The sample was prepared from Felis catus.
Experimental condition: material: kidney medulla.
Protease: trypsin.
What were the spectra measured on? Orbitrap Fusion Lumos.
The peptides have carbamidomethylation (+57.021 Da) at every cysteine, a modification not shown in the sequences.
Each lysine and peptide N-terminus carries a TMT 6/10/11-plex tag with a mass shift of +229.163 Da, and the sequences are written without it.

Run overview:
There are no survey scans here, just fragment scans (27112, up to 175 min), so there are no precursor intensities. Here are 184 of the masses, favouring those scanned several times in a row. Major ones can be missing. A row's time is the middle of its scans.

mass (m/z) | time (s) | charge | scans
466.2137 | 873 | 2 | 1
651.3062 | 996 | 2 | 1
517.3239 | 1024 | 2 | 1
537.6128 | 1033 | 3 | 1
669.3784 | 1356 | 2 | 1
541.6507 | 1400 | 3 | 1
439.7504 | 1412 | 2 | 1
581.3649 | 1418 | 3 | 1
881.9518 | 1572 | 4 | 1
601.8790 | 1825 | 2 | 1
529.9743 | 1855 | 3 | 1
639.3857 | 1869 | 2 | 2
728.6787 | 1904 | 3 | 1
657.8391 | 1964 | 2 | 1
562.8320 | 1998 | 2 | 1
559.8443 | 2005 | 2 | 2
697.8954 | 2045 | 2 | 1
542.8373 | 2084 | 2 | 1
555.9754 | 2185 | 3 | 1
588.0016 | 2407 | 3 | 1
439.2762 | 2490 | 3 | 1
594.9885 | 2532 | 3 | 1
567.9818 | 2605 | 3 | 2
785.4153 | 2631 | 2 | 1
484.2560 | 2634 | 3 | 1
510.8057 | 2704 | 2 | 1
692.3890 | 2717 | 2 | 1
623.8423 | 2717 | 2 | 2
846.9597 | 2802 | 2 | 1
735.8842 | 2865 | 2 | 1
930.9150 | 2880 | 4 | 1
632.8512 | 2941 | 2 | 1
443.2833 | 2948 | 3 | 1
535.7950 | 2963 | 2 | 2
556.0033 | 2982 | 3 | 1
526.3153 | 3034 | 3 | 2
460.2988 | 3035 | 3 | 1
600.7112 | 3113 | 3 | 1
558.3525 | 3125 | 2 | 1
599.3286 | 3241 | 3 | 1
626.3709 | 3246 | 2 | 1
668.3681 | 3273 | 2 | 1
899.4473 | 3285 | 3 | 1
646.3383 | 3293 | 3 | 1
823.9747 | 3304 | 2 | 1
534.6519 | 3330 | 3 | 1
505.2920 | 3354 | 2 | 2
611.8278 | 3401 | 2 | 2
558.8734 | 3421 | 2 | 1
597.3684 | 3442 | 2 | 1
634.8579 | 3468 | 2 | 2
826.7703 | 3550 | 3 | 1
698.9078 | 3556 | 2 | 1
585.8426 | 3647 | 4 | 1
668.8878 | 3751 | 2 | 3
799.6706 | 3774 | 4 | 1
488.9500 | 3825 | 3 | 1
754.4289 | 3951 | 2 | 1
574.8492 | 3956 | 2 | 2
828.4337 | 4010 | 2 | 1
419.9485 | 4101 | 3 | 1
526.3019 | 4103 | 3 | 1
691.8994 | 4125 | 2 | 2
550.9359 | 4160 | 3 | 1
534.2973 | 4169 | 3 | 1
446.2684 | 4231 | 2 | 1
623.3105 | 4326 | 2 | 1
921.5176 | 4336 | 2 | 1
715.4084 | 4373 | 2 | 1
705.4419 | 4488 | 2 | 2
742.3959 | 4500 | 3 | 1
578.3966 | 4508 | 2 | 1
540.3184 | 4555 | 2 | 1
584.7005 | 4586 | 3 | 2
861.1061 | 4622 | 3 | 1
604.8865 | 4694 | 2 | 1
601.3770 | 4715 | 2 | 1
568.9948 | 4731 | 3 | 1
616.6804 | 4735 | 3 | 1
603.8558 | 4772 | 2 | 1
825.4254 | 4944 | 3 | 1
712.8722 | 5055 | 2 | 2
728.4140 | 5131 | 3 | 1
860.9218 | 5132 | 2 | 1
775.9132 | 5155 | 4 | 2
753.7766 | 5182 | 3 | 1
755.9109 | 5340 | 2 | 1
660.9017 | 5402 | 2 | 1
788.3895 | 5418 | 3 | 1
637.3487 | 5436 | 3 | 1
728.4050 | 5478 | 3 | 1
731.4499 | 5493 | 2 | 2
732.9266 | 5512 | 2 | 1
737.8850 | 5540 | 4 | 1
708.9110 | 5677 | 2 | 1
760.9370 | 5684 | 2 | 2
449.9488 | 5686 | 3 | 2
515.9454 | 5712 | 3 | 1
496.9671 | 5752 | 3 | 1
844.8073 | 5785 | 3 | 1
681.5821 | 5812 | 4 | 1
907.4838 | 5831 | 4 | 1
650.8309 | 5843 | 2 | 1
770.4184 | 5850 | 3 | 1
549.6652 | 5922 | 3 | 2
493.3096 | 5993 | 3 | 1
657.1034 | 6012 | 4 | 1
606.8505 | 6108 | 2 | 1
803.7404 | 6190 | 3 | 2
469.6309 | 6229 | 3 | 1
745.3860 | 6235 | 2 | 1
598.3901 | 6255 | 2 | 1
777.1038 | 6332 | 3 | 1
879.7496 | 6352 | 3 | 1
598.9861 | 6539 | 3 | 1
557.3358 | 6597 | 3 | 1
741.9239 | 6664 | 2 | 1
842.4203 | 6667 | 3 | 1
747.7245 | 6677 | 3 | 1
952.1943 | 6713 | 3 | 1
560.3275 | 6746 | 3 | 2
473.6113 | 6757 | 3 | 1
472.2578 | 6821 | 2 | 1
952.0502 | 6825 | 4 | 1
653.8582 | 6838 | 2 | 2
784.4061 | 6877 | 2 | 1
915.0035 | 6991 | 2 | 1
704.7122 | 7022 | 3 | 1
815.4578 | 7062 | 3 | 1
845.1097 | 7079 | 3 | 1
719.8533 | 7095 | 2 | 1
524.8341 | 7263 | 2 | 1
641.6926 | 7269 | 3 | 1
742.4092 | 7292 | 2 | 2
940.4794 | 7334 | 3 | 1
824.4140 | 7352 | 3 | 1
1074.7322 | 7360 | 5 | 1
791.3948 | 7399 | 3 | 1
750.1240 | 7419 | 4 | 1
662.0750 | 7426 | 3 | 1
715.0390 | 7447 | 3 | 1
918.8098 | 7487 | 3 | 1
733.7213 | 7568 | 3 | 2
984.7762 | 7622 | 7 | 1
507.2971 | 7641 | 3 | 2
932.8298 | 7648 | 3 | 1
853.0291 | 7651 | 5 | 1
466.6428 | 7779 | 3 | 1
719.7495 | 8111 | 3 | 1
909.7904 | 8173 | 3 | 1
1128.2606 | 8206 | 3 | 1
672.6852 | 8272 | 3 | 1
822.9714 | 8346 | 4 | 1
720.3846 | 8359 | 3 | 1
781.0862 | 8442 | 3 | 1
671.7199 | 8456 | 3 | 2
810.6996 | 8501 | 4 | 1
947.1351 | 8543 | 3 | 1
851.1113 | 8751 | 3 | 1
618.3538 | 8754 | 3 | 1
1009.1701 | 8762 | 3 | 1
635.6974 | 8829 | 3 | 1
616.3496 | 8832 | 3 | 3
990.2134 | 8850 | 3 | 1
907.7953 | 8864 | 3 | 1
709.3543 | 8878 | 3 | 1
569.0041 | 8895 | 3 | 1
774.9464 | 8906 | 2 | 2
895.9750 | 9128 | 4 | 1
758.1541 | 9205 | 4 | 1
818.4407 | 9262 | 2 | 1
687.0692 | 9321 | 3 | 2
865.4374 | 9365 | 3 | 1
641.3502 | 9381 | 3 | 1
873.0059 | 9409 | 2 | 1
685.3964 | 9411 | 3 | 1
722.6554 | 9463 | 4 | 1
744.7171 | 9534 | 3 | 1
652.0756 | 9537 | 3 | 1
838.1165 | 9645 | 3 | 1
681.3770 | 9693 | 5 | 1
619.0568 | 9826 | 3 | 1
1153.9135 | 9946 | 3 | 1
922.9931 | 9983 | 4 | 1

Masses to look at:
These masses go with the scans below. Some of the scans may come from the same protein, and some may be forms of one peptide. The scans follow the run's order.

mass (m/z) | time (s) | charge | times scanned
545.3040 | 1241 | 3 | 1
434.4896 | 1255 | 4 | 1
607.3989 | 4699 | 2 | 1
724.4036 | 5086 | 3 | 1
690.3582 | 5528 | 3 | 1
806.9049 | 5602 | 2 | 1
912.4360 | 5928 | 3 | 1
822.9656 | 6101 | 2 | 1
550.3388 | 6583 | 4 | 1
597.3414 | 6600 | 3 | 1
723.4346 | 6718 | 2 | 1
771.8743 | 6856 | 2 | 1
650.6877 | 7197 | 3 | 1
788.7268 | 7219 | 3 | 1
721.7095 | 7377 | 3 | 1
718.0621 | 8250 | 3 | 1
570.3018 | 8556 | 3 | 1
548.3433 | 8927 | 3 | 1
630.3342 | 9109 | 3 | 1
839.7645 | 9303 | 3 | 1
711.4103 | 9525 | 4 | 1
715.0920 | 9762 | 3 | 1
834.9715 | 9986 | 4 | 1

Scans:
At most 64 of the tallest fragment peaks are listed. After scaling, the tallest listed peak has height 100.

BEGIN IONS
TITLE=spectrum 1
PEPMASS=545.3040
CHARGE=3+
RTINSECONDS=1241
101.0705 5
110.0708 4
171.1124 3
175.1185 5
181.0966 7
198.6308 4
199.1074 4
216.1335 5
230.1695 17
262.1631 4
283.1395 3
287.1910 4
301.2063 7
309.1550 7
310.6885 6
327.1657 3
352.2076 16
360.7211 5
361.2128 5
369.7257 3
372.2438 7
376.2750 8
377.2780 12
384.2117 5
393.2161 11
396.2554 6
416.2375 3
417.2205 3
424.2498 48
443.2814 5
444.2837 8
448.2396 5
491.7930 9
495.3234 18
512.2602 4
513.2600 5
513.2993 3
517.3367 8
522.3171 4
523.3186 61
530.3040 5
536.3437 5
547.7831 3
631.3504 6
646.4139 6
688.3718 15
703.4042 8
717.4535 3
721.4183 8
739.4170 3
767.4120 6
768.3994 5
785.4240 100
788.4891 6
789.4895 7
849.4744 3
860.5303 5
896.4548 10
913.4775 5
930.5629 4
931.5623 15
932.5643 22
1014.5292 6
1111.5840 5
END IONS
ID: GHVPTQPGTLNQR
How sure: confident, 99%
Protein: Heparan sulfate proteoglycan 2 (HSPG2, A0ABI8AJ26)
Annotation:
101.0705 → imm(Q)
110.0708 → imm(H)
171.1124 → internal-PT-CO
175.1185 → y1
181.0966 → internal-PT-H2O
199.1074 → internal-PT
230.1695 → whole tag
262.1631 → b3++
283.1395 → internal-QPG
287.1910 → b1
309.1550 → internal-PTQ-H2O
310.6885 → b4++
327.1657 → internal-PTQ
352.2076 → b5-H2O++
361.2128 → b5++
384.2117 → y7-H2O++
393.2161 → y7++
396.2554 → a2
416.2375 → b6-H2O++
417.2205 → y3
424.2498 → b2
448.2396 → y8-H2O++
495.3234 → a3
523.3186 → b3
530.3040 → y4
547.7831 → y10-NH3++
631.3504 → y5
688.3718 → y6
703.4042 → b5-H2O
721.4183 → b5
767.4120 → y7-H2O
768.3994 → y7-NH3
785.4240 → y7
849.4744 → b6
896.4548 → y8-NH3
913.4775 → y8
1014.5292 → y9
1111.5840 → y10

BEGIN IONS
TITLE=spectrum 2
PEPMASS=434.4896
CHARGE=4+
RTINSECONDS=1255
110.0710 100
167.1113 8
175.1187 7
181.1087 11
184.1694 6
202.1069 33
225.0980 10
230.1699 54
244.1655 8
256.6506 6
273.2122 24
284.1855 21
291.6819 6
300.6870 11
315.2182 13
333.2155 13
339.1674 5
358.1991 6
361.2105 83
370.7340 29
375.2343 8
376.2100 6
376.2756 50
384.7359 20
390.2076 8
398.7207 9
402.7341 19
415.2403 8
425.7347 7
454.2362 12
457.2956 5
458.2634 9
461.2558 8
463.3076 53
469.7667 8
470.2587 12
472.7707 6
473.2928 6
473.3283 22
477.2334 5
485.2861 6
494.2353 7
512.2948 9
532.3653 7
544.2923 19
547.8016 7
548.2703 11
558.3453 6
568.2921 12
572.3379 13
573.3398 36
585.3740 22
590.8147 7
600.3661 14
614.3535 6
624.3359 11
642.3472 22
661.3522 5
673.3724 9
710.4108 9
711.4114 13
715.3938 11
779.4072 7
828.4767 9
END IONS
ID: MPPSHQLDHSK
How sure: confident, 99%
Protein: Rho GTPase activating protein 1 (ARHGAP1, A0ABI7XR39)
Annotation:
110.0710 → imm(H)
225.0980 → internal-SH
230.1699 → whole tag
291.6819 → y3-H2O++
300.6870 → y3++
333.2155 → a1
358.1991 → y4++
361.2105 → b1
376.2756 → y1
390.2076 → b5++
454.2362 → b6++
458.2634 → b2
463.3076 → y2
469.7667 → y6-H2O++
470.2587 → y6-NH3++
494.2353 → internal-HQLD
568.2921 → b8++
590.8147 → y8++
600.3661 → y3
614.3535 → a4
624.3359 → b4-H2O
642.3472 → b4
715.3938 → y4
779.4072 → b5
828.4767 → y5

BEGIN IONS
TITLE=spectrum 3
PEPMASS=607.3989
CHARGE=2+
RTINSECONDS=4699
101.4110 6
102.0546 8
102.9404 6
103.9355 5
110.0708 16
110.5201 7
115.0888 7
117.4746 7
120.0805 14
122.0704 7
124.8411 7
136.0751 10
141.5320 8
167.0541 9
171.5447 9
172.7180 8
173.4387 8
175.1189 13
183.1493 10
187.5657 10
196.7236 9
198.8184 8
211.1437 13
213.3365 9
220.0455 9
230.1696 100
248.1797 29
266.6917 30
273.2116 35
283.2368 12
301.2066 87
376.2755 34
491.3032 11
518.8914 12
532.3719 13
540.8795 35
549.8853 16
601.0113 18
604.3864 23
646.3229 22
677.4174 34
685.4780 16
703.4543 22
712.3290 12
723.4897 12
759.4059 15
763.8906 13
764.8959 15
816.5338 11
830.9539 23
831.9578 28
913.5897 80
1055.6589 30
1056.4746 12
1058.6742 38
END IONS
ID: APLVLKD
How sure: confident, 99%
Protein: DJ-1/PfpI domain-containing protein (PARK7, A0ABI7ZWL6)
Annotation:
230.1696 → whole tag
273.2116 → a1
301.2066 → b1
491.3032 → y2
532.3719 → b6-NH3++
540.8795 → b6++
604.3864 → y3
703.4543 → y4
723.4897 → b5
816.5338 → y5
913.5897 → y6

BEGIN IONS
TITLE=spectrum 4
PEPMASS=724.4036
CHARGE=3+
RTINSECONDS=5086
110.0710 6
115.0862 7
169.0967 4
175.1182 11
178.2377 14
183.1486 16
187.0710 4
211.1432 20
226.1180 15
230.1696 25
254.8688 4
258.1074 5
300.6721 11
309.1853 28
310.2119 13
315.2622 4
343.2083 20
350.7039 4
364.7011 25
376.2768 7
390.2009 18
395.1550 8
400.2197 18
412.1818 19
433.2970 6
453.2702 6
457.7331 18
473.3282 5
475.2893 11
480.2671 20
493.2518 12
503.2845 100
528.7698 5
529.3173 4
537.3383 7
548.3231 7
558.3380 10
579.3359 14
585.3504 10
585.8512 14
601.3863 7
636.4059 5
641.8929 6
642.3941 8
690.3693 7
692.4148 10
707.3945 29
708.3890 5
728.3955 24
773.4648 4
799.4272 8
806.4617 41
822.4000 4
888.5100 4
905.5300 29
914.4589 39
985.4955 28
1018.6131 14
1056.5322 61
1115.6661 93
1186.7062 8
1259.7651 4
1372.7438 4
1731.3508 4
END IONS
ID: CLPQADAAPLVVQVHPAR
How sure: confident, 99%
Protein: Heparan sulfate proteoglycan 2 (HSPG2, A0ABI8AJ26)
Annotation:
110.0710 → imm(H)
169.0967 → internal-AP
175.1182 → y1
183.1486 → internal-LP-CO
187.0710 → internal-AD
211.1432 → internal-LP
226.1180 → internal-PQ
230.1696 → whole tag
258.1074 → internal-ADA
310.2119 → internal-PLV
343.2083 → y3
390.2009 → b1
412.1818 → internal-PQAD
453.2702 → y8++
475.2893 → a2
480.2671 → y4
503.2845 → b2
537.3383 → internal-PLVVQ
558.3380 → y10++
579.3359 → y5
636.4059 → internal-PLVVQV
690.3693 → y6-NH3
707.3945 → y6
728.3955 → b4
799.4272 → b5
806.4617 → y7
888.5100 → y8-NH3
905.5300 → y8
914.4589 → b6
985.4955 → b7
1018.6131 → y9
1056.5322 → b8
1115.6661 → y10
1186.7062 → y11

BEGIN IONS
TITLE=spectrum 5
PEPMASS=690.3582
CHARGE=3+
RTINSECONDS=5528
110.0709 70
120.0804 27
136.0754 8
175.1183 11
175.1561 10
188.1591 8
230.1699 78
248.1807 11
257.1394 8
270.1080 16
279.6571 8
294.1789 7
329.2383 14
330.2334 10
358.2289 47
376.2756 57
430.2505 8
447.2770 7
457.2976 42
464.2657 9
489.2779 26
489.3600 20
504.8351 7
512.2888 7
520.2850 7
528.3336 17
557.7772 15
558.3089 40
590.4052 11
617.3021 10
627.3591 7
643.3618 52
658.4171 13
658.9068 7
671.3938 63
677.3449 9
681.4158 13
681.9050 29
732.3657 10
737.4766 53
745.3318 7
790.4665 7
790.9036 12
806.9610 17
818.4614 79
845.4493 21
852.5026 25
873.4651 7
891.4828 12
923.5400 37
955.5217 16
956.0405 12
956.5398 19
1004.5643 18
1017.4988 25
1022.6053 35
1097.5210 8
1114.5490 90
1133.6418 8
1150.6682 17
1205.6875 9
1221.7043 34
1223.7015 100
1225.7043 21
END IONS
ID: EAQLFHPGDLQDLSNR
How sure: confident, 99%
Protein: LIM domain 7 (LMO7, A0ABI7W017)
Annotation:
110.0709 → imm(H)
120.0804 → imm(F)
175.1183 → y1
230.1699 → whole tag
270.1080 → internal-PGD
430.2505 → b2
489.2779 → y4
557.7772 → y10++
558.3089 → b3
617.3021 → y11-H2O++
671.3938 → b4
732.3657 → y6
790.4665 → a5
790.9036 → b12++
818.4614 → b5
845.4493 → y7
955.5217 → b6
1017.4988 → y9
1097.5210 → y10-NH3
1114.5490 → y10

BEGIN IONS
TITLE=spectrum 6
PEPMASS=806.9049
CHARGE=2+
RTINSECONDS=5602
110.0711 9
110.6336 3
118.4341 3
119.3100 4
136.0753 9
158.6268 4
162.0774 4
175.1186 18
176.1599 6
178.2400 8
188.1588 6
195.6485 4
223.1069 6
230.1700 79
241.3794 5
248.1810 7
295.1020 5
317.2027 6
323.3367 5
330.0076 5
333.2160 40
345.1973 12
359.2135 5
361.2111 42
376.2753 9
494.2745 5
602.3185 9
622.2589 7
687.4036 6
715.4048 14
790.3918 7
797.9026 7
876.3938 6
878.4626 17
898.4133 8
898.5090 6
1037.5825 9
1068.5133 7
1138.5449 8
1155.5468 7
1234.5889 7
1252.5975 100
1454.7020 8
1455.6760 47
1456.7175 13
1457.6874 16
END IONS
ID: MPSGLYLGTCER
How sure: confident, 99%
Protein: Heparan sulfate proteoglycan 2 (HSPG2, A0ABI8AJ26)
Annotation:
136.0753 → imm(Y)
175.1186 → y1
230.1700 → whole tag
333.2160 → a1
361.2111 → b1
602.3185 → b4
622.2589 → y5
687.4036 → a5
715.4048 → b5
797.9026 → prec-H2O++
878.4626 → b6
898.4133 → y7
1068.5133 → y9
1155.5468 → y10
1234.5889 → y11-H2O
1252.5975 → y11

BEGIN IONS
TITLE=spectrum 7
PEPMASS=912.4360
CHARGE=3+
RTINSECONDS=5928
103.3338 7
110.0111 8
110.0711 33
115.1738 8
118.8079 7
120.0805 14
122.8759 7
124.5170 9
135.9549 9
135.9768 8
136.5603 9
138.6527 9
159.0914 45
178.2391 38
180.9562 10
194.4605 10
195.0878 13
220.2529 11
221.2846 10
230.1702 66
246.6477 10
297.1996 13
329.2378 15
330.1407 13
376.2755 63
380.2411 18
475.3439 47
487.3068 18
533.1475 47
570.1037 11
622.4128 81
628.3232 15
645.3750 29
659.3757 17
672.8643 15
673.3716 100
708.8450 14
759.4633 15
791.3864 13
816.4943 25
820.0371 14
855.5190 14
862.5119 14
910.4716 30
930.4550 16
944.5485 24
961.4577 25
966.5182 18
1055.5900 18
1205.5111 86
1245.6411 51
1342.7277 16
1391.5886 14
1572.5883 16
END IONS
ID: VGTGEPCCDWVGDEGAGHFVK
How sure: confident, 99%
Protein: 6-phosphogluconate dehydrogenase, decarboxylating (PGD, A0ABI8A0Y7)
Annotation:
110.0711 → imm(H)
120.0805 → imm(F)
159.0914 → imm(W)
195.0878 → internal-GH
230.1702 → whole tag
329.2378 → b1
376.2755 → y1
380.2411 → y4++
475.3439 → y2
487.3068 → b3
533.1475 → internal-PCCD
622.4128 → y3
645.3750 → a5
672.8643 → y11++
673.3716 → b5
759.4633 → y4
816.4943 → y5
930.4550 → b7
944.5485 → y7
1055.5900 → y8-H2O
1205.5111 → b9
1245.6411 → y10
1391.5886 → b10

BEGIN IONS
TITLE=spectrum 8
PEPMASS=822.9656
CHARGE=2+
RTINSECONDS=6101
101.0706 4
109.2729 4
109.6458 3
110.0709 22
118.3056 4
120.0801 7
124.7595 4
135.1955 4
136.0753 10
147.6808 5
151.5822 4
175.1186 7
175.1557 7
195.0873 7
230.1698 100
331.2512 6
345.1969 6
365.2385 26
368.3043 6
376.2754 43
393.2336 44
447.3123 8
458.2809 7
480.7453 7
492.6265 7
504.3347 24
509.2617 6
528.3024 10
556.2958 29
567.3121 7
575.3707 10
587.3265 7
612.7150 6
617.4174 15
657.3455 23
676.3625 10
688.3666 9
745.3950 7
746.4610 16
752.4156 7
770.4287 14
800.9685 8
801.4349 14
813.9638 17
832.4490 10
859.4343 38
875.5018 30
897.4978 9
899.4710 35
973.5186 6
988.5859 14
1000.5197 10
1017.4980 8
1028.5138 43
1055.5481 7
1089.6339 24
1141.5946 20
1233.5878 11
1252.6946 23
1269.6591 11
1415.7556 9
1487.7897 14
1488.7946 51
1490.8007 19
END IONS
ID: YYTLEEIQK
How sure: confident, 99%
Protein: Cytochrome b5 heme-binding domain-containing protein (CYB5A, A0ABI7X656)
Annotation:
101.0706 → imm(Q)
136.0753 → imm(Y)
230.1698 → whole tag
365.2385 → a1
376.2754 → y1
393.2336 → b1
504.3347 → y2
528.3024 → a2
556.2958 → b2
617.4174 → y3
657.3455 → b3
746.4610 → y4
752.4156 → b4-H2O
770.4287 → b4
813.9638 → prec-H2O++
875.5018 → y5
899.4710 → b5
988.5859 → y6
1000.5197 → a6
1028.5138 → b6
1089.6339 → y7
1141.5946 → b7
1252.6946 → y8
1269.6591 → b8

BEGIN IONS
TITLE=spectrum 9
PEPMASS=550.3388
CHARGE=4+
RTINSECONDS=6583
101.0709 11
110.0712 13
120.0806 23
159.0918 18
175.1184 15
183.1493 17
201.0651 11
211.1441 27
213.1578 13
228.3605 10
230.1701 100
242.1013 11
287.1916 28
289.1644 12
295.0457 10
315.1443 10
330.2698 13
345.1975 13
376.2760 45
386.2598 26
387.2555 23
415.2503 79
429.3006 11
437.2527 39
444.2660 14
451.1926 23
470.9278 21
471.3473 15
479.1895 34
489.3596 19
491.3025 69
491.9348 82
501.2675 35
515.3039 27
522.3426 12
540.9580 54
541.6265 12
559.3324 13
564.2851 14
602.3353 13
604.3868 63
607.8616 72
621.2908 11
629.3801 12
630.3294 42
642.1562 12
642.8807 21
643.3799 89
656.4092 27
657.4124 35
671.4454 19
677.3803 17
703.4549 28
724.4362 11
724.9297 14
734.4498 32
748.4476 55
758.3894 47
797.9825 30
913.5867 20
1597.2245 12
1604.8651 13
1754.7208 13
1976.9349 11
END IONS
Against scan 3, the neutral mass is about 984.54 Da heavier. The peaks in common include scan 3's y2, y3, y4 and y6.
ID: DVADQVKAPLVLKD
How sure: confident, 99%
Protein: DJ-1/PfpI domain-containing protein (PARK7, A0ABI7ZWL6)
Annotation:
101.0709 → imm(Q)
230.1701 → whole tag
345.1975 → b1
444.2660 → b2
491.3025 → y2
515.3039 → b3
602.3353 → a4
604.3868 → y3
607.8616 → b7++
630.3294 → b4
643.3799 → b8++
671.4454 → y8++
703.4549 → y4
748.4476 → b10++
758.3894 → b5
797.9825 → b11++
913.5867 → y6

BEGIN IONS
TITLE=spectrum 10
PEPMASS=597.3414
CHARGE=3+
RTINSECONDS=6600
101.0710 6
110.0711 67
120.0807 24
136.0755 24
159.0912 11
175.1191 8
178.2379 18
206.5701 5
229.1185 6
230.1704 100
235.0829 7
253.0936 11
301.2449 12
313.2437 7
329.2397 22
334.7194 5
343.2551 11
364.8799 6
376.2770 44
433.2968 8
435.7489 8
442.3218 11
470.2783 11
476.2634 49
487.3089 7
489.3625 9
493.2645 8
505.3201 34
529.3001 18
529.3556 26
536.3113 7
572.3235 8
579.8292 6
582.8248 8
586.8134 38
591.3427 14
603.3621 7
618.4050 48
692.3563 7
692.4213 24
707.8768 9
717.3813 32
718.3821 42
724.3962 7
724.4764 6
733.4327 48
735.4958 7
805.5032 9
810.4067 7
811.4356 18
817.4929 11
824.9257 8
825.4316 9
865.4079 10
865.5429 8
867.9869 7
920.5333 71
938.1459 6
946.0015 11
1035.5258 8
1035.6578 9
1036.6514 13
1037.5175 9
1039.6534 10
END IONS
ID: no confident match

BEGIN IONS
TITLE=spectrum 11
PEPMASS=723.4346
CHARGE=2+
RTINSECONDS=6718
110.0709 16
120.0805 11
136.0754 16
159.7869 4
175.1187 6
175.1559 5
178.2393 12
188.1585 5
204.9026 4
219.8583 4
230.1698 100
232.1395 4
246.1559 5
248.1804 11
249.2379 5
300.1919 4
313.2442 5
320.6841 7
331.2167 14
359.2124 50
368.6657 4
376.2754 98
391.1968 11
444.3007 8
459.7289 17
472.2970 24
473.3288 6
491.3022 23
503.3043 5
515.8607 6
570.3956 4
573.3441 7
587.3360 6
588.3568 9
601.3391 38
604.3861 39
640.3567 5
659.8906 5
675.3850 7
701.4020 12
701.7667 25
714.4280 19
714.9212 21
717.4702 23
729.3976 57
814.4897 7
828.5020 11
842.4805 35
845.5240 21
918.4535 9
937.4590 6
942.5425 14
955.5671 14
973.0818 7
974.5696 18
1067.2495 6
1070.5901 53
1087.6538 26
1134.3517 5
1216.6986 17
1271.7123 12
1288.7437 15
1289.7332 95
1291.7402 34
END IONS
ID: ELEQLIDK
How sure: confident, 99%
Protein: Fission, mitochondrial 1 (FIS1, A0ABI7W8W4)
Annotation:
230.1698 → whole tag
331.2167 → a1
359.2124 → b1
376.2754 → y1
444.3007 → a2
472.2970 → b2
491.3022 → y2
573.3441 → a3
601.3391 → b3
604.3861 → y3
701.4020 → a4
714.4280 → prec-H2O++
714.9212 → prec-NH3++
717.4702 → y4
729.3976 → b4
814.4897 → a5
828.5020 → y5-NH3
842.4805 → b5
845.5240 → y5
955.5671 → b6
974.5696 → y6
1070.5901 → b7
1087.6538 → y7

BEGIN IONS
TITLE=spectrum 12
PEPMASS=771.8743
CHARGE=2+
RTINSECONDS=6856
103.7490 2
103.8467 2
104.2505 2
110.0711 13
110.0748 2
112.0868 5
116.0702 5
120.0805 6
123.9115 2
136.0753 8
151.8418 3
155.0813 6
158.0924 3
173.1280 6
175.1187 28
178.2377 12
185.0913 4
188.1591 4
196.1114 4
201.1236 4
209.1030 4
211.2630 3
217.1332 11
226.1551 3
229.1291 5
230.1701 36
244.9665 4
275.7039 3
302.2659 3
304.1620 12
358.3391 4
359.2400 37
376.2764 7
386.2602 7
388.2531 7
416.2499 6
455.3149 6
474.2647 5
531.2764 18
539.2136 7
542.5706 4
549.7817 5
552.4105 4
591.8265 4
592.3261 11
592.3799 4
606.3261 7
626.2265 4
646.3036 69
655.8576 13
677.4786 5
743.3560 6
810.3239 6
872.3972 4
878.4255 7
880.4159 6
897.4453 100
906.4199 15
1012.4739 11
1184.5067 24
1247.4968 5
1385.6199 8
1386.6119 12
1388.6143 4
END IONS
ID: WDDPYYDIAR
How sure: confident, 99%
Protein: Rho GTPase activating protein 1 (ARHGAP1, A0ABI7XR39)
Annotation:
112.0868 → imm(R-NH3)
136.0753 → imm(Y)
158.0924 → y1-NH3
175.1187 → y1
229.1291 → y2-NH3
230.1701 → whole tag
359.2400 → y3
388.2531 → a1
416.2499 → b1
474.2647 → y4
531.2764 → b2
539.2136 → internal-DPYY
646.3036 → b3
743.3560 → b4
878.4255 → a5
880.4159 → y7-NH3
897.4453 → y7
906.4199 → b5
1012.4739 → y8
1184.5067 → b7

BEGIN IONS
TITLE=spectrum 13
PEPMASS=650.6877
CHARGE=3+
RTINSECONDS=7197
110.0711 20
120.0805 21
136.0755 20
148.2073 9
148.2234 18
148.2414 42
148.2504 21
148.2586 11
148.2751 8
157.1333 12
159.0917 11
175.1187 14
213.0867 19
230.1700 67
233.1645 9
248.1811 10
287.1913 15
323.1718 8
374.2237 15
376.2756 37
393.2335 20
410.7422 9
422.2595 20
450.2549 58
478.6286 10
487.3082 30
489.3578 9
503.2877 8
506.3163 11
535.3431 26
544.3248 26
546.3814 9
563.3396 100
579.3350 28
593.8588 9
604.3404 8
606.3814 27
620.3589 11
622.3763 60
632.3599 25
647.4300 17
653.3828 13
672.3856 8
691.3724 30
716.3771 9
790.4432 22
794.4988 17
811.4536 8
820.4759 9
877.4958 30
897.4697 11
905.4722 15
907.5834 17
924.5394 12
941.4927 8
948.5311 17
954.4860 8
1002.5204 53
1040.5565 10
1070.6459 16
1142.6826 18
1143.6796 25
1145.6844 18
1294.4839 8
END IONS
ID: GSIYIGGAPDVSTLTGGR
How sure: confident, 99%
Protein: Heparan sulfate proteoglycan 2 (HSPG2, A0ABI8AJ26)
Annotation:
136.0755 → imm(Y)
175.1187 → y1
230.1700 → whole tag
287.1913 → b1
374.2237 → b2
487.3082 → b3
503.2877 → y5
604.3404 → y6
632.3599 → b4-H2O
691.3724 → y7
790.4432 → y8
820.4759 → b6
877.4958 → b7
905.4722 → y9
948.5311 → b8
1002.5204 → y10

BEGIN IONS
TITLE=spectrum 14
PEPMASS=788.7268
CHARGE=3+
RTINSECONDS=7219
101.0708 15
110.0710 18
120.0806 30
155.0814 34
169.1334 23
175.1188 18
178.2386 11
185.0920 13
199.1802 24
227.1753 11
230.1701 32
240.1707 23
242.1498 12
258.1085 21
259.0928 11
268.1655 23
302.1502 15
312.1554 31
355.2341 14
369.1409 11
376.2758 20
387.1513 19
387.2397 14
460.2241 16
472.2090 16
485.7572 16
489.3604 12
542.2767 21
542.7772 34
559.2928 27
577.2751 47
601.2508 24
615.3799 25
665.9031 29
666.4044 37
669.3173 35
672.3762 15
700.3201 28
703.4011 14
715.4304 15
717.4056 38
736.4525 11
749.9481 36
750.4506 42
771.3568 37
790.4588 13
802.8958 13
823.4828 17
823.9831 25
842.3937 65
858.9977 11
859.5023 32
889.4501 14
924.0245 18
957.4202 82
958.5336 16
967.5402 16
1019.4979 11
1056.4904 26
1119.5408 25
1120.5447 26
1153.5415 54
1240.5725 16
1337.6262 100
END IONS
ID: unassigned

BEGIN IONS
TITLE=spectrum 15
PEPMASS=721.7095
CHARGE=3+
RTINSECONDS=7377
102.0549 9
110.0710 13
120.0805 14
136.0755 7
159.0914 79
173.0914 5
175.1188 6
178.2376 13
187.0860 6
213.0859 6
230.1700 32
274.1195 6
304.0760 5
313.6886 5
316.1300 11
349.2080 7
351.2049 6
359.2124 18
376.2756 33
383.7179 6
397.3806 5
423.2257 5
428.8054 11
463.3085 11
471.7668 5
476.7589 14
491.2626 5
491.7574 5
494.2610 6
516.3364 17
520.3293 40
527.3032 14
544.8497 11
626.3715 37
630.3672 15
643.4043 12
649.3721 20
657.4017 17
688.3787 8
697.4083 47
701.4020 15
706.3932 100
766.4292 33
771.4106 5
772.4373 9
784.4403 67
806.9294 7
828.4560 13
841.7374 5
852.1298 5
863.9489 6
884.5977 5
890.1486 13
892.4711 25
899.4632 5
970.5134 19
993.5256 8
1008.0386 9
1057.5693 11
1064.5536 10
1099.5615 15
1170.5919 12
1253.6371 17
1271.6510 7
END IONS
ID: EPAVASWEATWGEGSK
How sure: confident, 99%
Protein: LIM domain 7 (LMO7, A0ABI7W017)
Annotation:
102.0549 → imm(E)
159.0914 → imm(W)
173.0914 → internal-AT
230.1700 → whole tag
274.1195 → internal-SW
316.1300 → internal-WE
359.2124 → b1
376.2756 → y1
463.3085 → y2
520.3293 → y3
527.3032 → b3
626.3715 → b4
649.3721 → y4
688.3787 → y5-H2O
697.4083 → b5
706.3932 → y5
766.4292 → b6-H2O
784.4403 → b6
892.4711 → y6
970.5134 → b7
993.5256 → y7
1064.5536 → y8
1099.5615 → b8
1170.5919 → b9
1253.6371 → b10-H2O
1271.6510 → b10

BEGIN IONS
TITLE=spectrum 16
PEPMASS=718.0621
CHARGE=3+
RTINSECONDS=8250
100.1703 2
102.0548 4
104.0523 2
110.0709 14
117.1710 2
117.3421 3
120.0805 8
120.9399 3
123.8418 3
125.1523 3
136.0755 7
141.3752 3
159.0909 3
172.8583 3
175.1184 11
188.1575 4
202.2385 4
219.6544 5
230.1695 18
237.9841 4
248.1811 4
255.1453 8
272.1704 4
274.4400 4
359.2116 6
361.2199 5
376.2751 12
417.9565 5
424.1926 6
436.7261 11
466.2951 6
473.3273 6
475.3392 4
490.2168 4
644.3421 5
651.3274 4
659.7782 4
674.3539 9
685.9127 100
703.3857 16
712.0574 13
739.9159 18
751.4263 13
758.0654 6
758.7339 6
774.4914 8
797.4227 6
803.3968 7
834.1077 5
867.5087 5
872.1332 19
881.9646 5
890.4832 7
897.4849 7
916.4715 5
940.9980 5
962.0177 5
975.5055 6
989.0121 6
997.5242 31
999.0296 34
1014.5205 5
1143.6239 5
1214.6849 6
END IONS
ID: EVTDEIVKEFMTPR
How sure: confident, 99%
Protein: Tryptophan--tRNA ligase, cytoplasmic (WARS1, A0ABI7XNA1)
Annotation:
102.0548 → imm(E)
104.0523 → imm(M)
120.0805 → imm(F)
175.1184 → y1
230.1695 → whole tag
255.1453 → y2-NH3
272.1704 → y2
359.2116 → b1
651.3274 → y5
674.3539 → b4
712.0574 → prec-H2O+++
739.9159 → y10++
751.4263 → b9++
797.4227 → y11++
803.3968 → b5
881.9646 → b11-NH3++
890.4832 → b11++
897.4849 → y13++
916.4715 → b6
940.9980 → b12++

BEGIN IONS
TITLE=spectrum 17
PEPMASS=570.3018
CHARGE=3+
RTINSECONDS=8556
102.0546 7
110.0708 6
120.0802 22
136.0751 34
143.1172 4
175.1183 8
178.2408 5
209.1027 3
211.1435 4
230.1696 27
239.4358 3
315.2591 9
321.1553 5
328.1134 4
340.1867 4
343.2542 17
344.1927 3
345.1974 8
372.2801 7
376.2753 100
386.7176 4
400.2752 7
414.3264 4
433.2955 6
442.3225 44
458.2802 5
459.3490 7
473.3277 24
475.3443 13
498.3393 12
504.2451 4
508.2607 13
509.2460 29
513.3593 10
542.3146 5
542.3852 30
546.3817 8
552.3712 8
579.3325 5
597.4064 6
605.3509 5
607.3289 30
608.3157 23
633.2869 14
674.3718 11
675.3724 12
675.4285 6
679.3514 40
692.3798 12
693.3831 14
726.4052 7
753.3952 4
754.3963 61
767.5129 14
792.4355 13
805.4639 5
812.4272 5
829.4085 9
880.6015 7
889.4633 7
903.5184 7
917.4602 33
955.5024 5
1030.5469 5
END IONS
ID: DYVFYLAVGNYR
How sure: confident, 99%
Protein: Fission, mitochondrial 1 (FIS1, A0ABI7W8W4)
Annotation:
120.0802 → imm(F)
136.0751 → imm(Y)
175.1183 → y1
230.1696 → whole tag
321.1553 → y2-NH3
345.1974 → b1
508.2607 → b2
509.2460 → y4
579.3325 → a3
607.3289 → b3
608.3157 → y5
679.3514 → y6
726.4052 → a4
754.3963 → b4
792.4355 → y7
889.4633 → a5
917.4602 → b5
955.5024 → y8
1030.5469 → b6

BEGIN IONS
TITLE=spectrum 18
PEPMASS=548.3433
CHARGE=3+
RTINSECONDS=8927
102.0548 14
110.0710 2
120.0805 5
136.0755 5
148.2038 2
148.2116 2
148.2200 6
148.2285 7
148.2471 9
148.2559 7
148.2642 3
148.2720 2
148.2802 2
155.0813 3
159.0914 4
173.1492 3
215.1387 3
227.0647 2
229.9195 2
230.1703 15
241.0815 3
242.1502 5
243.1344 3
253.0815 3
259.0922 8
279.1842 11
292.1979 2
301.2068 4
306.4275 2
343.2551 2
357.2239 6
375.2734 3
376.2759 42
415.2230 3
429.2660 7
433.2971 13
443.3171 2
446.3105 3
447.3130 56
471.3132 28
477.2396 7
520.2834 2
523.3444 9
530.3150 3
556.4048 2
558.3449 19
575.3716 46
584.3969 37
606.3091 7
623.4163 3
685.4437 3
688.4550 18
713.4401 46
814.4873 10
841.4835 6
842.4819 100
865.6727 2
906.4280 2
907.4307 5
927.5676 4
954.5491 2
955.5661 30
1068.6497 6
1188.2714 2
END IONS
ID: GALIEELLQAK
How sure: confident, 99%
Protein: Myosin tail domain-containing protein (CGNL1, A0ABI7Y6B5)
Annotation:
102.0548 → imm(E)
215.1387 → internal-IE-CO
230.1703 → whole tag
241.0815 → internal-EE-H2O
242.1502 → internal-LQ
243.1344 → internal-IE
259.0922 → internal-EE
376.2759 → y1
429.2660 → y9+++
443.3171 → a3
447.3130 → y2
471.3132 → b3
530.3150 → y7++
556.4048 → a4
558.3449 → y3-NH3
575.3716 → y3
584.3969 → b4
685.4437 → a5
688.4550 → y4
713.4401 → b5
814.4873 → a6
842.4819 → b6
927.5676 → a7
955.5661 → b7
1068.6497 → b8

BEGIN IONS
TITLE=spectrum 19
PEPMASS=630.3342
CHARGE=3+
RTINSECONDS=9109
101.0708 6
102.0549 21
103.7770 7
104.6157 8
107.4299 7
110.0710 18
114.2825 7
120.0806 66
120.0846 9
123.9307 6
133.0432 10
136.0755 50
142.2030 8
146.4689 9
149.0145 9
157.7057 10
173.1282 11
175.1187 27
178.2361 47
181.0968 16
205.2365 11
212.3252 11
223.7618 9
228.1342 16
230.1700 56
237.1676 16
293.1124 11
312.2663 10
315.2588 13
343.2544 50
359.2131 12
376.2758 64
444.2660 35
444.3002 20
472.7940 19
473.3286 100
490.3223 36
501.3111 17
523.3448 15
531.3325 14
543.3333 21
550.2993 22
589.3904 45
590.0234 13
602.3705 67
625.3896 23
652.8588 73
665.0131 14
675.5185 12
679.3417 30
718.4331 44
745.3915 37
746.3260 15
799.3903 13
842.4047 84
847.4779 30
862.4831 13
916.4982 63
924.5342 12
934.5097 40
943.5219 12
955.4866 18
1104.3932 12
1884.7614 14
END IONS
ID: IFVEESIYEEFVR
How sure: confident, 99%
Protein: Aldehyde dehydrogenase domain-containing protein (ALDH1A1, A0ABI7YR29)
Annotation:
102.0549 → imm(E)
120.0806 → imm(F)
136.0755 → imm(Y)
175.1187 → y1
230.1700 → whole tag
315.2588 → a1
343.2544 → b1
490.3223 → b2
550.2993 → y4
589.3904 → b3
679.3417 → y5
718.4331 → b4
842.4047 → y6
847.4779 → b5
916.4982 → b6-H2O
934.5097 → b6
955.4866 → y7

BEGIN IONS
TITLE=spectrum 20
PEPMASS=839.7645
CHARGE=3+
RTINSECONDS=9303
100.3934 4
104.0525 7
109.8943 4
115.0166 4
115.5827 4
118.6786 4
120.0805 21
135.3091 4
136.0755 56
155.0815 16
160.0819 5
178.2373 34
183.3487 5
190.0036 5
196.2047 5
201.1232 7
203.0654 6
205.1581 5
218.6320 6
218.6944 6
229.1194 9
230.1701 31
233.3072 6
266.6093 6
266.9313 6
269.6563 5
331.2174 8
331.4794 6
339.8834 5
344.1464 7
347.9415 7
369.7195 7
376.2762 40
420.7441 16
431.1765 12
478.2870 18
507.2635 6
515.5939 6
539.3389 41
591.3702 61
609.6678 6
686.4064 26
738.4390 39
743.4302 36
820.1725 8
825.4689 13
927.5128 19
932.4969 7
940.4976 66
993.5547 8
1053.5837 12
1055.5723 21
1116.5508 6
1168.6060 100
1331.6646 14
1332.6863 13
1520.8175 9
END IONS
ID: TFIFSDLDYMGASPGFYK
How sure: confident, 99%
Protein: Tryptophan--tRNA ligase, cytoplasmic (WARS1, A0ABI7XNA1)
Annotation:
104.0525 → imm(M)
120.0805 → imm(F)
136.0755 → imm(Y)
155.0815 → internal-PG
201.1232 → internal-DL-CO
203.0654 → internal-SD
229.1194 → internal-DL
230.1701 → whole tag
331.2174 → b1
344.1464 → internal-DLD
376.2762 → y1
420.7441 → y5++
431.1765 → internal-SDLD
478.2870 → b2
539.3389 → y2
591.3702 → b3
686.4064 → y3
738.4390 → b4
743.4302 → y4
825.4689 → b5
927.5128 → y6
940.4976 → b6
1053.5837 → b7
1055.5723 → y8
1168.6060 → b8
1331.6646 → b9

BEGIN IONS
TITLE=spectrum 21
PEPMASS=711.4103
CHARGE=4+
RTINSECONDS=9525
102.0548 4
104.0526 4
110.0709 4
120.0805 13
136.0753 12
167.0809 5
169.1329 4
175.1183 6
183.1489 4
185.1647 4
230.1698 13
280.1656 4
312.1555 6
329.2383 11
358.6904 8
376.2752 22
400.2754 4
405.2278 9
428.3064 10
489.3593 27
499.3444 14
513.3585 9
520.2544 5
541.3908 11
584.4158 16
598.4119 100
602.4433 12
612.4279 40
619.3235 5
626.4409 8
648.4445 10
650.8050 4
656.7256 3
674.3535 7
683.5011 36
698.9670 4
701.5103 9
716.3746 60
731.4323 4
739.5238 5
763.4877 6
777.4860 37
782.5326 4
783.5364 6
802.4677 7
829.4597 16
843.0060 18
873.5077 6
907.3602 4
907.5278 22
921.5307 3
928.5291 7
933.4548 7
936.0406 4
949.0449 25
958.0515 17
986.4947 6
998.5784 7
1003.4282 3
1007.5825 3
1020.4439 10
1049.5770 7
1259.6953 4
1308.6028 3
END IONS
ID: ALVILAKGAEEMETVIPVDVMR
How sure: confident, 98%
Protein: DJ-1/PfpI domain-containing protein (PARK7, A0ABI7ZWL6)
Annotation:
102.0548 → imm(E)
104.0526 → imm(M)
175.1183 → y1
230.1698 → whole tag
312.1555 → internal-PVD
358.6904 → y6++
405.2278 → y3
513.3585 → b3
520.2544 → y4
584.4158 → b7++
619.3235 → y5
626.4409 → b4
648.4445 → b9++
716.3746 → y6
739.5238 → b5
777.4860 → b11++
829.4597 → y7
843.0060 → b12++
907.5278 → b13++
928.5291 → y8
949.0449 → b14-H2O++
958.0515 → b14++
998.5784 → b15-H2O++
1007.5825 → b15++

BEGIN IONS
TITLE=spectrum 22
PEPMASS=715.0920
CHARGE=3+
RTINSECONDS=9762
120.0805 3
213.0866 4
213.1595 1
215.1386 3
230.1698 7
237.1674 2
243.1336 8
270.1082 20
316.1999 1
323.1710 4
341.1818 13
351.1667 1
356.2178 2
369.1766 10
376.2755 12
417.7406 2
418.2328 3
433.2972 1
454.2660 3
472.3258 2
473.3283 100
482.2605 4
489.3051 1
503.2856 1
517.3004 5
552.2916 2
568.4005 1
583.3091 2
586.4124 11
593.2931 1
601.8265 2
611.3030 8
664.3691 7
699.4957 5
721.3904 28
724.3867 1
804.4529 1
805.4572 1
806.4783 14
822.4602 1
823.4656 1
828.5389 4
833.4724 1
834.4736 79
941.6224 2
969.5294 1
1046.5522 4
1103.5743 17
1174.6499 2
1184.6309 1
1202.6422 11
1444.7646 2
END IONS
ID: GMVFGIPDGVLELIPK
How sure: confident, 99%
Protein: Heparan sulfate proteoglycan 2 (HSPG2, A0ABI8AJ26)
Annotation:
120.0805 → imm(F)
213.0866 → internal-PD
213.1595 → internal-VL
215.1386 → internal-LE-CO
230.1698 → whole tag
237.1674 → y2++
243.1336 → internal-LE
270.1082 → internal-PDG
356.2178 → internal-LEL
369.1766 → internal-PDGV
376.2755 → y1
418.2328 → b2
473.3283 → y2
482.2605 → internal-PDGVL
489.3051 → a3
517.3004 → b3
568.4005 → y3-H2O
586.4124 → y3
611.3030 → internal-PDGVLE
664.3691 → b4
699.4957 → y4
721.3904 → b5
806.4783 → a6
828.5389 → y5
834.4736 → b6
941.6224 → y6
1046.5522 → b8
1103.5743 → b9
1174.6499 → a10
1184.6309 → b10-H2O
1202.6422 → b10
1444.7646 → b12

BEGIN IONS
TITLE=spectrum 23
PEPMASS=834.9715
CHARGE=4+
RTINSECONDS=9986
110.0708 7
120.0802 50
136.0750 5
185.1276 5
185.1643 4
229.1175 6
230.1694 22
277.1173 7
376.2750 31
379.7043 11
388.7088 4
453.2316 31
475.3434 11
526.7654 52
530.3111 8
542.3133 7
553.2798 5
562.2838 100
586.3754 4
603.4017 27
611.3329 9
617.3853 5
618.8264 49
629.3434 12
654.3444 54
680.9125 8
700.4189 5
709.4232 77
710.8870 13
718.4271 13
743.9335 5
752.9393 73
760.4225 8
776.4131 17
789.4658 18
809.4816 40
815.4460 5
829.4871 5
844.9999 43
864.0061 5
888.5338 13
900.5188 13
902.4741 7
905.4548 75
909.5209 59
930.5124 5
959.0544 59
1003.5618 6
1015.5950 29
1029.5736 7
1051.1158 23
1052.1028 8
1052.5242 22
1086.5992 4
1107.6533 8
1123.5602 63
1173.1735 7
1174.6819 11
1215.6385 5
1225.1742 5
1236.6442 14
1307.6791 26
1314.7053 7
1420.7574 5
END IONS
ID: GPGTSFEFALAIVEALSGKDVADQVK
How sure: confident, 99%
Protein: DJ-1/PfpI domain-containing protein (PARK7, A0ABI7ZWL6)
Annotation:
120.0802 → imm(F)
185.1276 → internal-AL
229.1175 → internal-VE
230.1694 → whole tag
277.1173 → internal-FE
376.2750 → y1
475.3434 → y2
530.3111 → internal-GKD
542.3133 → b4
586.3754 → y3-NH3
603.4017 → y3
611.3329 → b5-H2O
629.3434 → b5
680.9125 → y8++
700.4189 → y4-H2O
709.4232 → y9++
718.4271 → y4
743.9335 → y10-H2O++
752.9393 → y10++
776.4131 → b6
789.4658 → y5
809.4816 → y11++
844.9999 → y12++
888.5338 → y6
900.5188 → y13-H2O++
905.4548 → b7
909.5209 → y13++
959.0544 → y14++
1003.5618 → y7
1015.5950 → y15++
1051.1158 → y16++
1052.5242 → b8
1107.6533 → y17++
1123.5602 → b9
1225.1742 → b20++
1236.6442 → b10
1307.6791 → b11
1420.7574 → b12

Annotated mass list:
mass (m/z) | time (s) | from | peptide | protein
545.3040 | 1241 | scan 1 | GHVPTQPGTLNQR | HSPG2
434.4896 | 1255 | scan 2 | MPPSHQLDHSK | ARHGAP1
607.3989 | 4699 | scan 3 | APLVLKD | PARK7
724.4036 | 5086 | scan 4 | CLPQADAAPLVVQVHPAR | HSPG2
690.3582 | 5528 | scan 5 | EAQLFHPGDLQDLSNR | LMO7
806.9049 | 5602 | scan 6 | MPSGLYLGTCER | HSPG2
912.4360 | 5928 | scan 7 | VGTGEPCCDWVGDEGAGHFVK | PGD
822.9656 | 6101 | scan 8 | YYTLEEIQK | CYB5A
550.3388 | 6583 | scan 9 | DVADQVKAPLVLKD | PARK7
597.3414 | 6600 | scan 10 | not assigned | -
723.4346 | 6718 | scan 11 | ELEQLIDK | FIS1
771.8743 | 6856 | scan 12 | WDDPYYDIAR | ARHGAP1
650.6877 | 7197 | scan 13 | GSIYIGGAPDVSTLTGGR | HSPG2
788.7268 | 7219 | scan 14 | not assigned | -
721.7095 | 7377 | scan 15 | EPAVASWEATWGEGSK | LMO7
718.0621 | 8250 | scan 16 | EVTDEIVKEFMTPR | WARS1
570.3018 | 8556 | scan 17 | DYVFYLAVGNYR | FIS1
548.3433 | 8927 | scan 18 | GALIEELLQAK | CGNL1
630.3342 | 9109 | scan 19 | IFVEESIYEEFVR | ALDH1A1
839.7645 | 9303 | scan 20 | TFIFSDLDYMGASPGFYK | WARS1
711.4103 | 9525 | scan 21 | ALVILAKGAEEMETVIPVDVMR | PARK7
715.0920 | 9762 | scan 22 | GMVFGIPDGVLELIPK | HSPG2
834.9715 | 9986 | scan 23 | GPGTSFEFALAIVEALSGKDVADQVK | PARK7

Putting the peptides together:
- Scans 1, 4, 6, 13 and 22: 5 peptides of Heparan sulfate proteoglycan 2 (HSPG2, A0ABI8AJ26). These scans cover residues 481-496, 643-655, 1142-1153, 1663-1680 and 4341-4358 of its 4402 residues.
- Scans 2 and 12: 2 peptides of Rho GTPase activating protein 1 (ARHGAP1, A0ABI7XR39). These scans cover residues 60-69 and 103-113 of its 449 residues.
- Scans 3, 9, 21 and 23: 4 peptides of DJ-1/PfpI domain-containing protein (PARK7, A0ABI7ZWL6). These scans cover residues 6-27 and 137-169 of its 169 residues.
- Scans 5 and 15: 2 peptides of LIM domain 7 (LMO7, A0ABI7W017). These scans cover residues 84-99 and 1409-1424 of its 1788 residues.
- Scans 11 and 17: 2 peptides of Fission, mitochondrial 1 (FIS1, A0ABI7W8W4). These scans cover residues 143-154 and 180-187 of its 223 residues.
- Scans 16 and 20: 2 peptides of Tryptophan--tRNA ligase, cytoplasmic (WARS1, A0ABI7XNA1). These scans cover residues 237-254 and 456-469 of its 476 residues.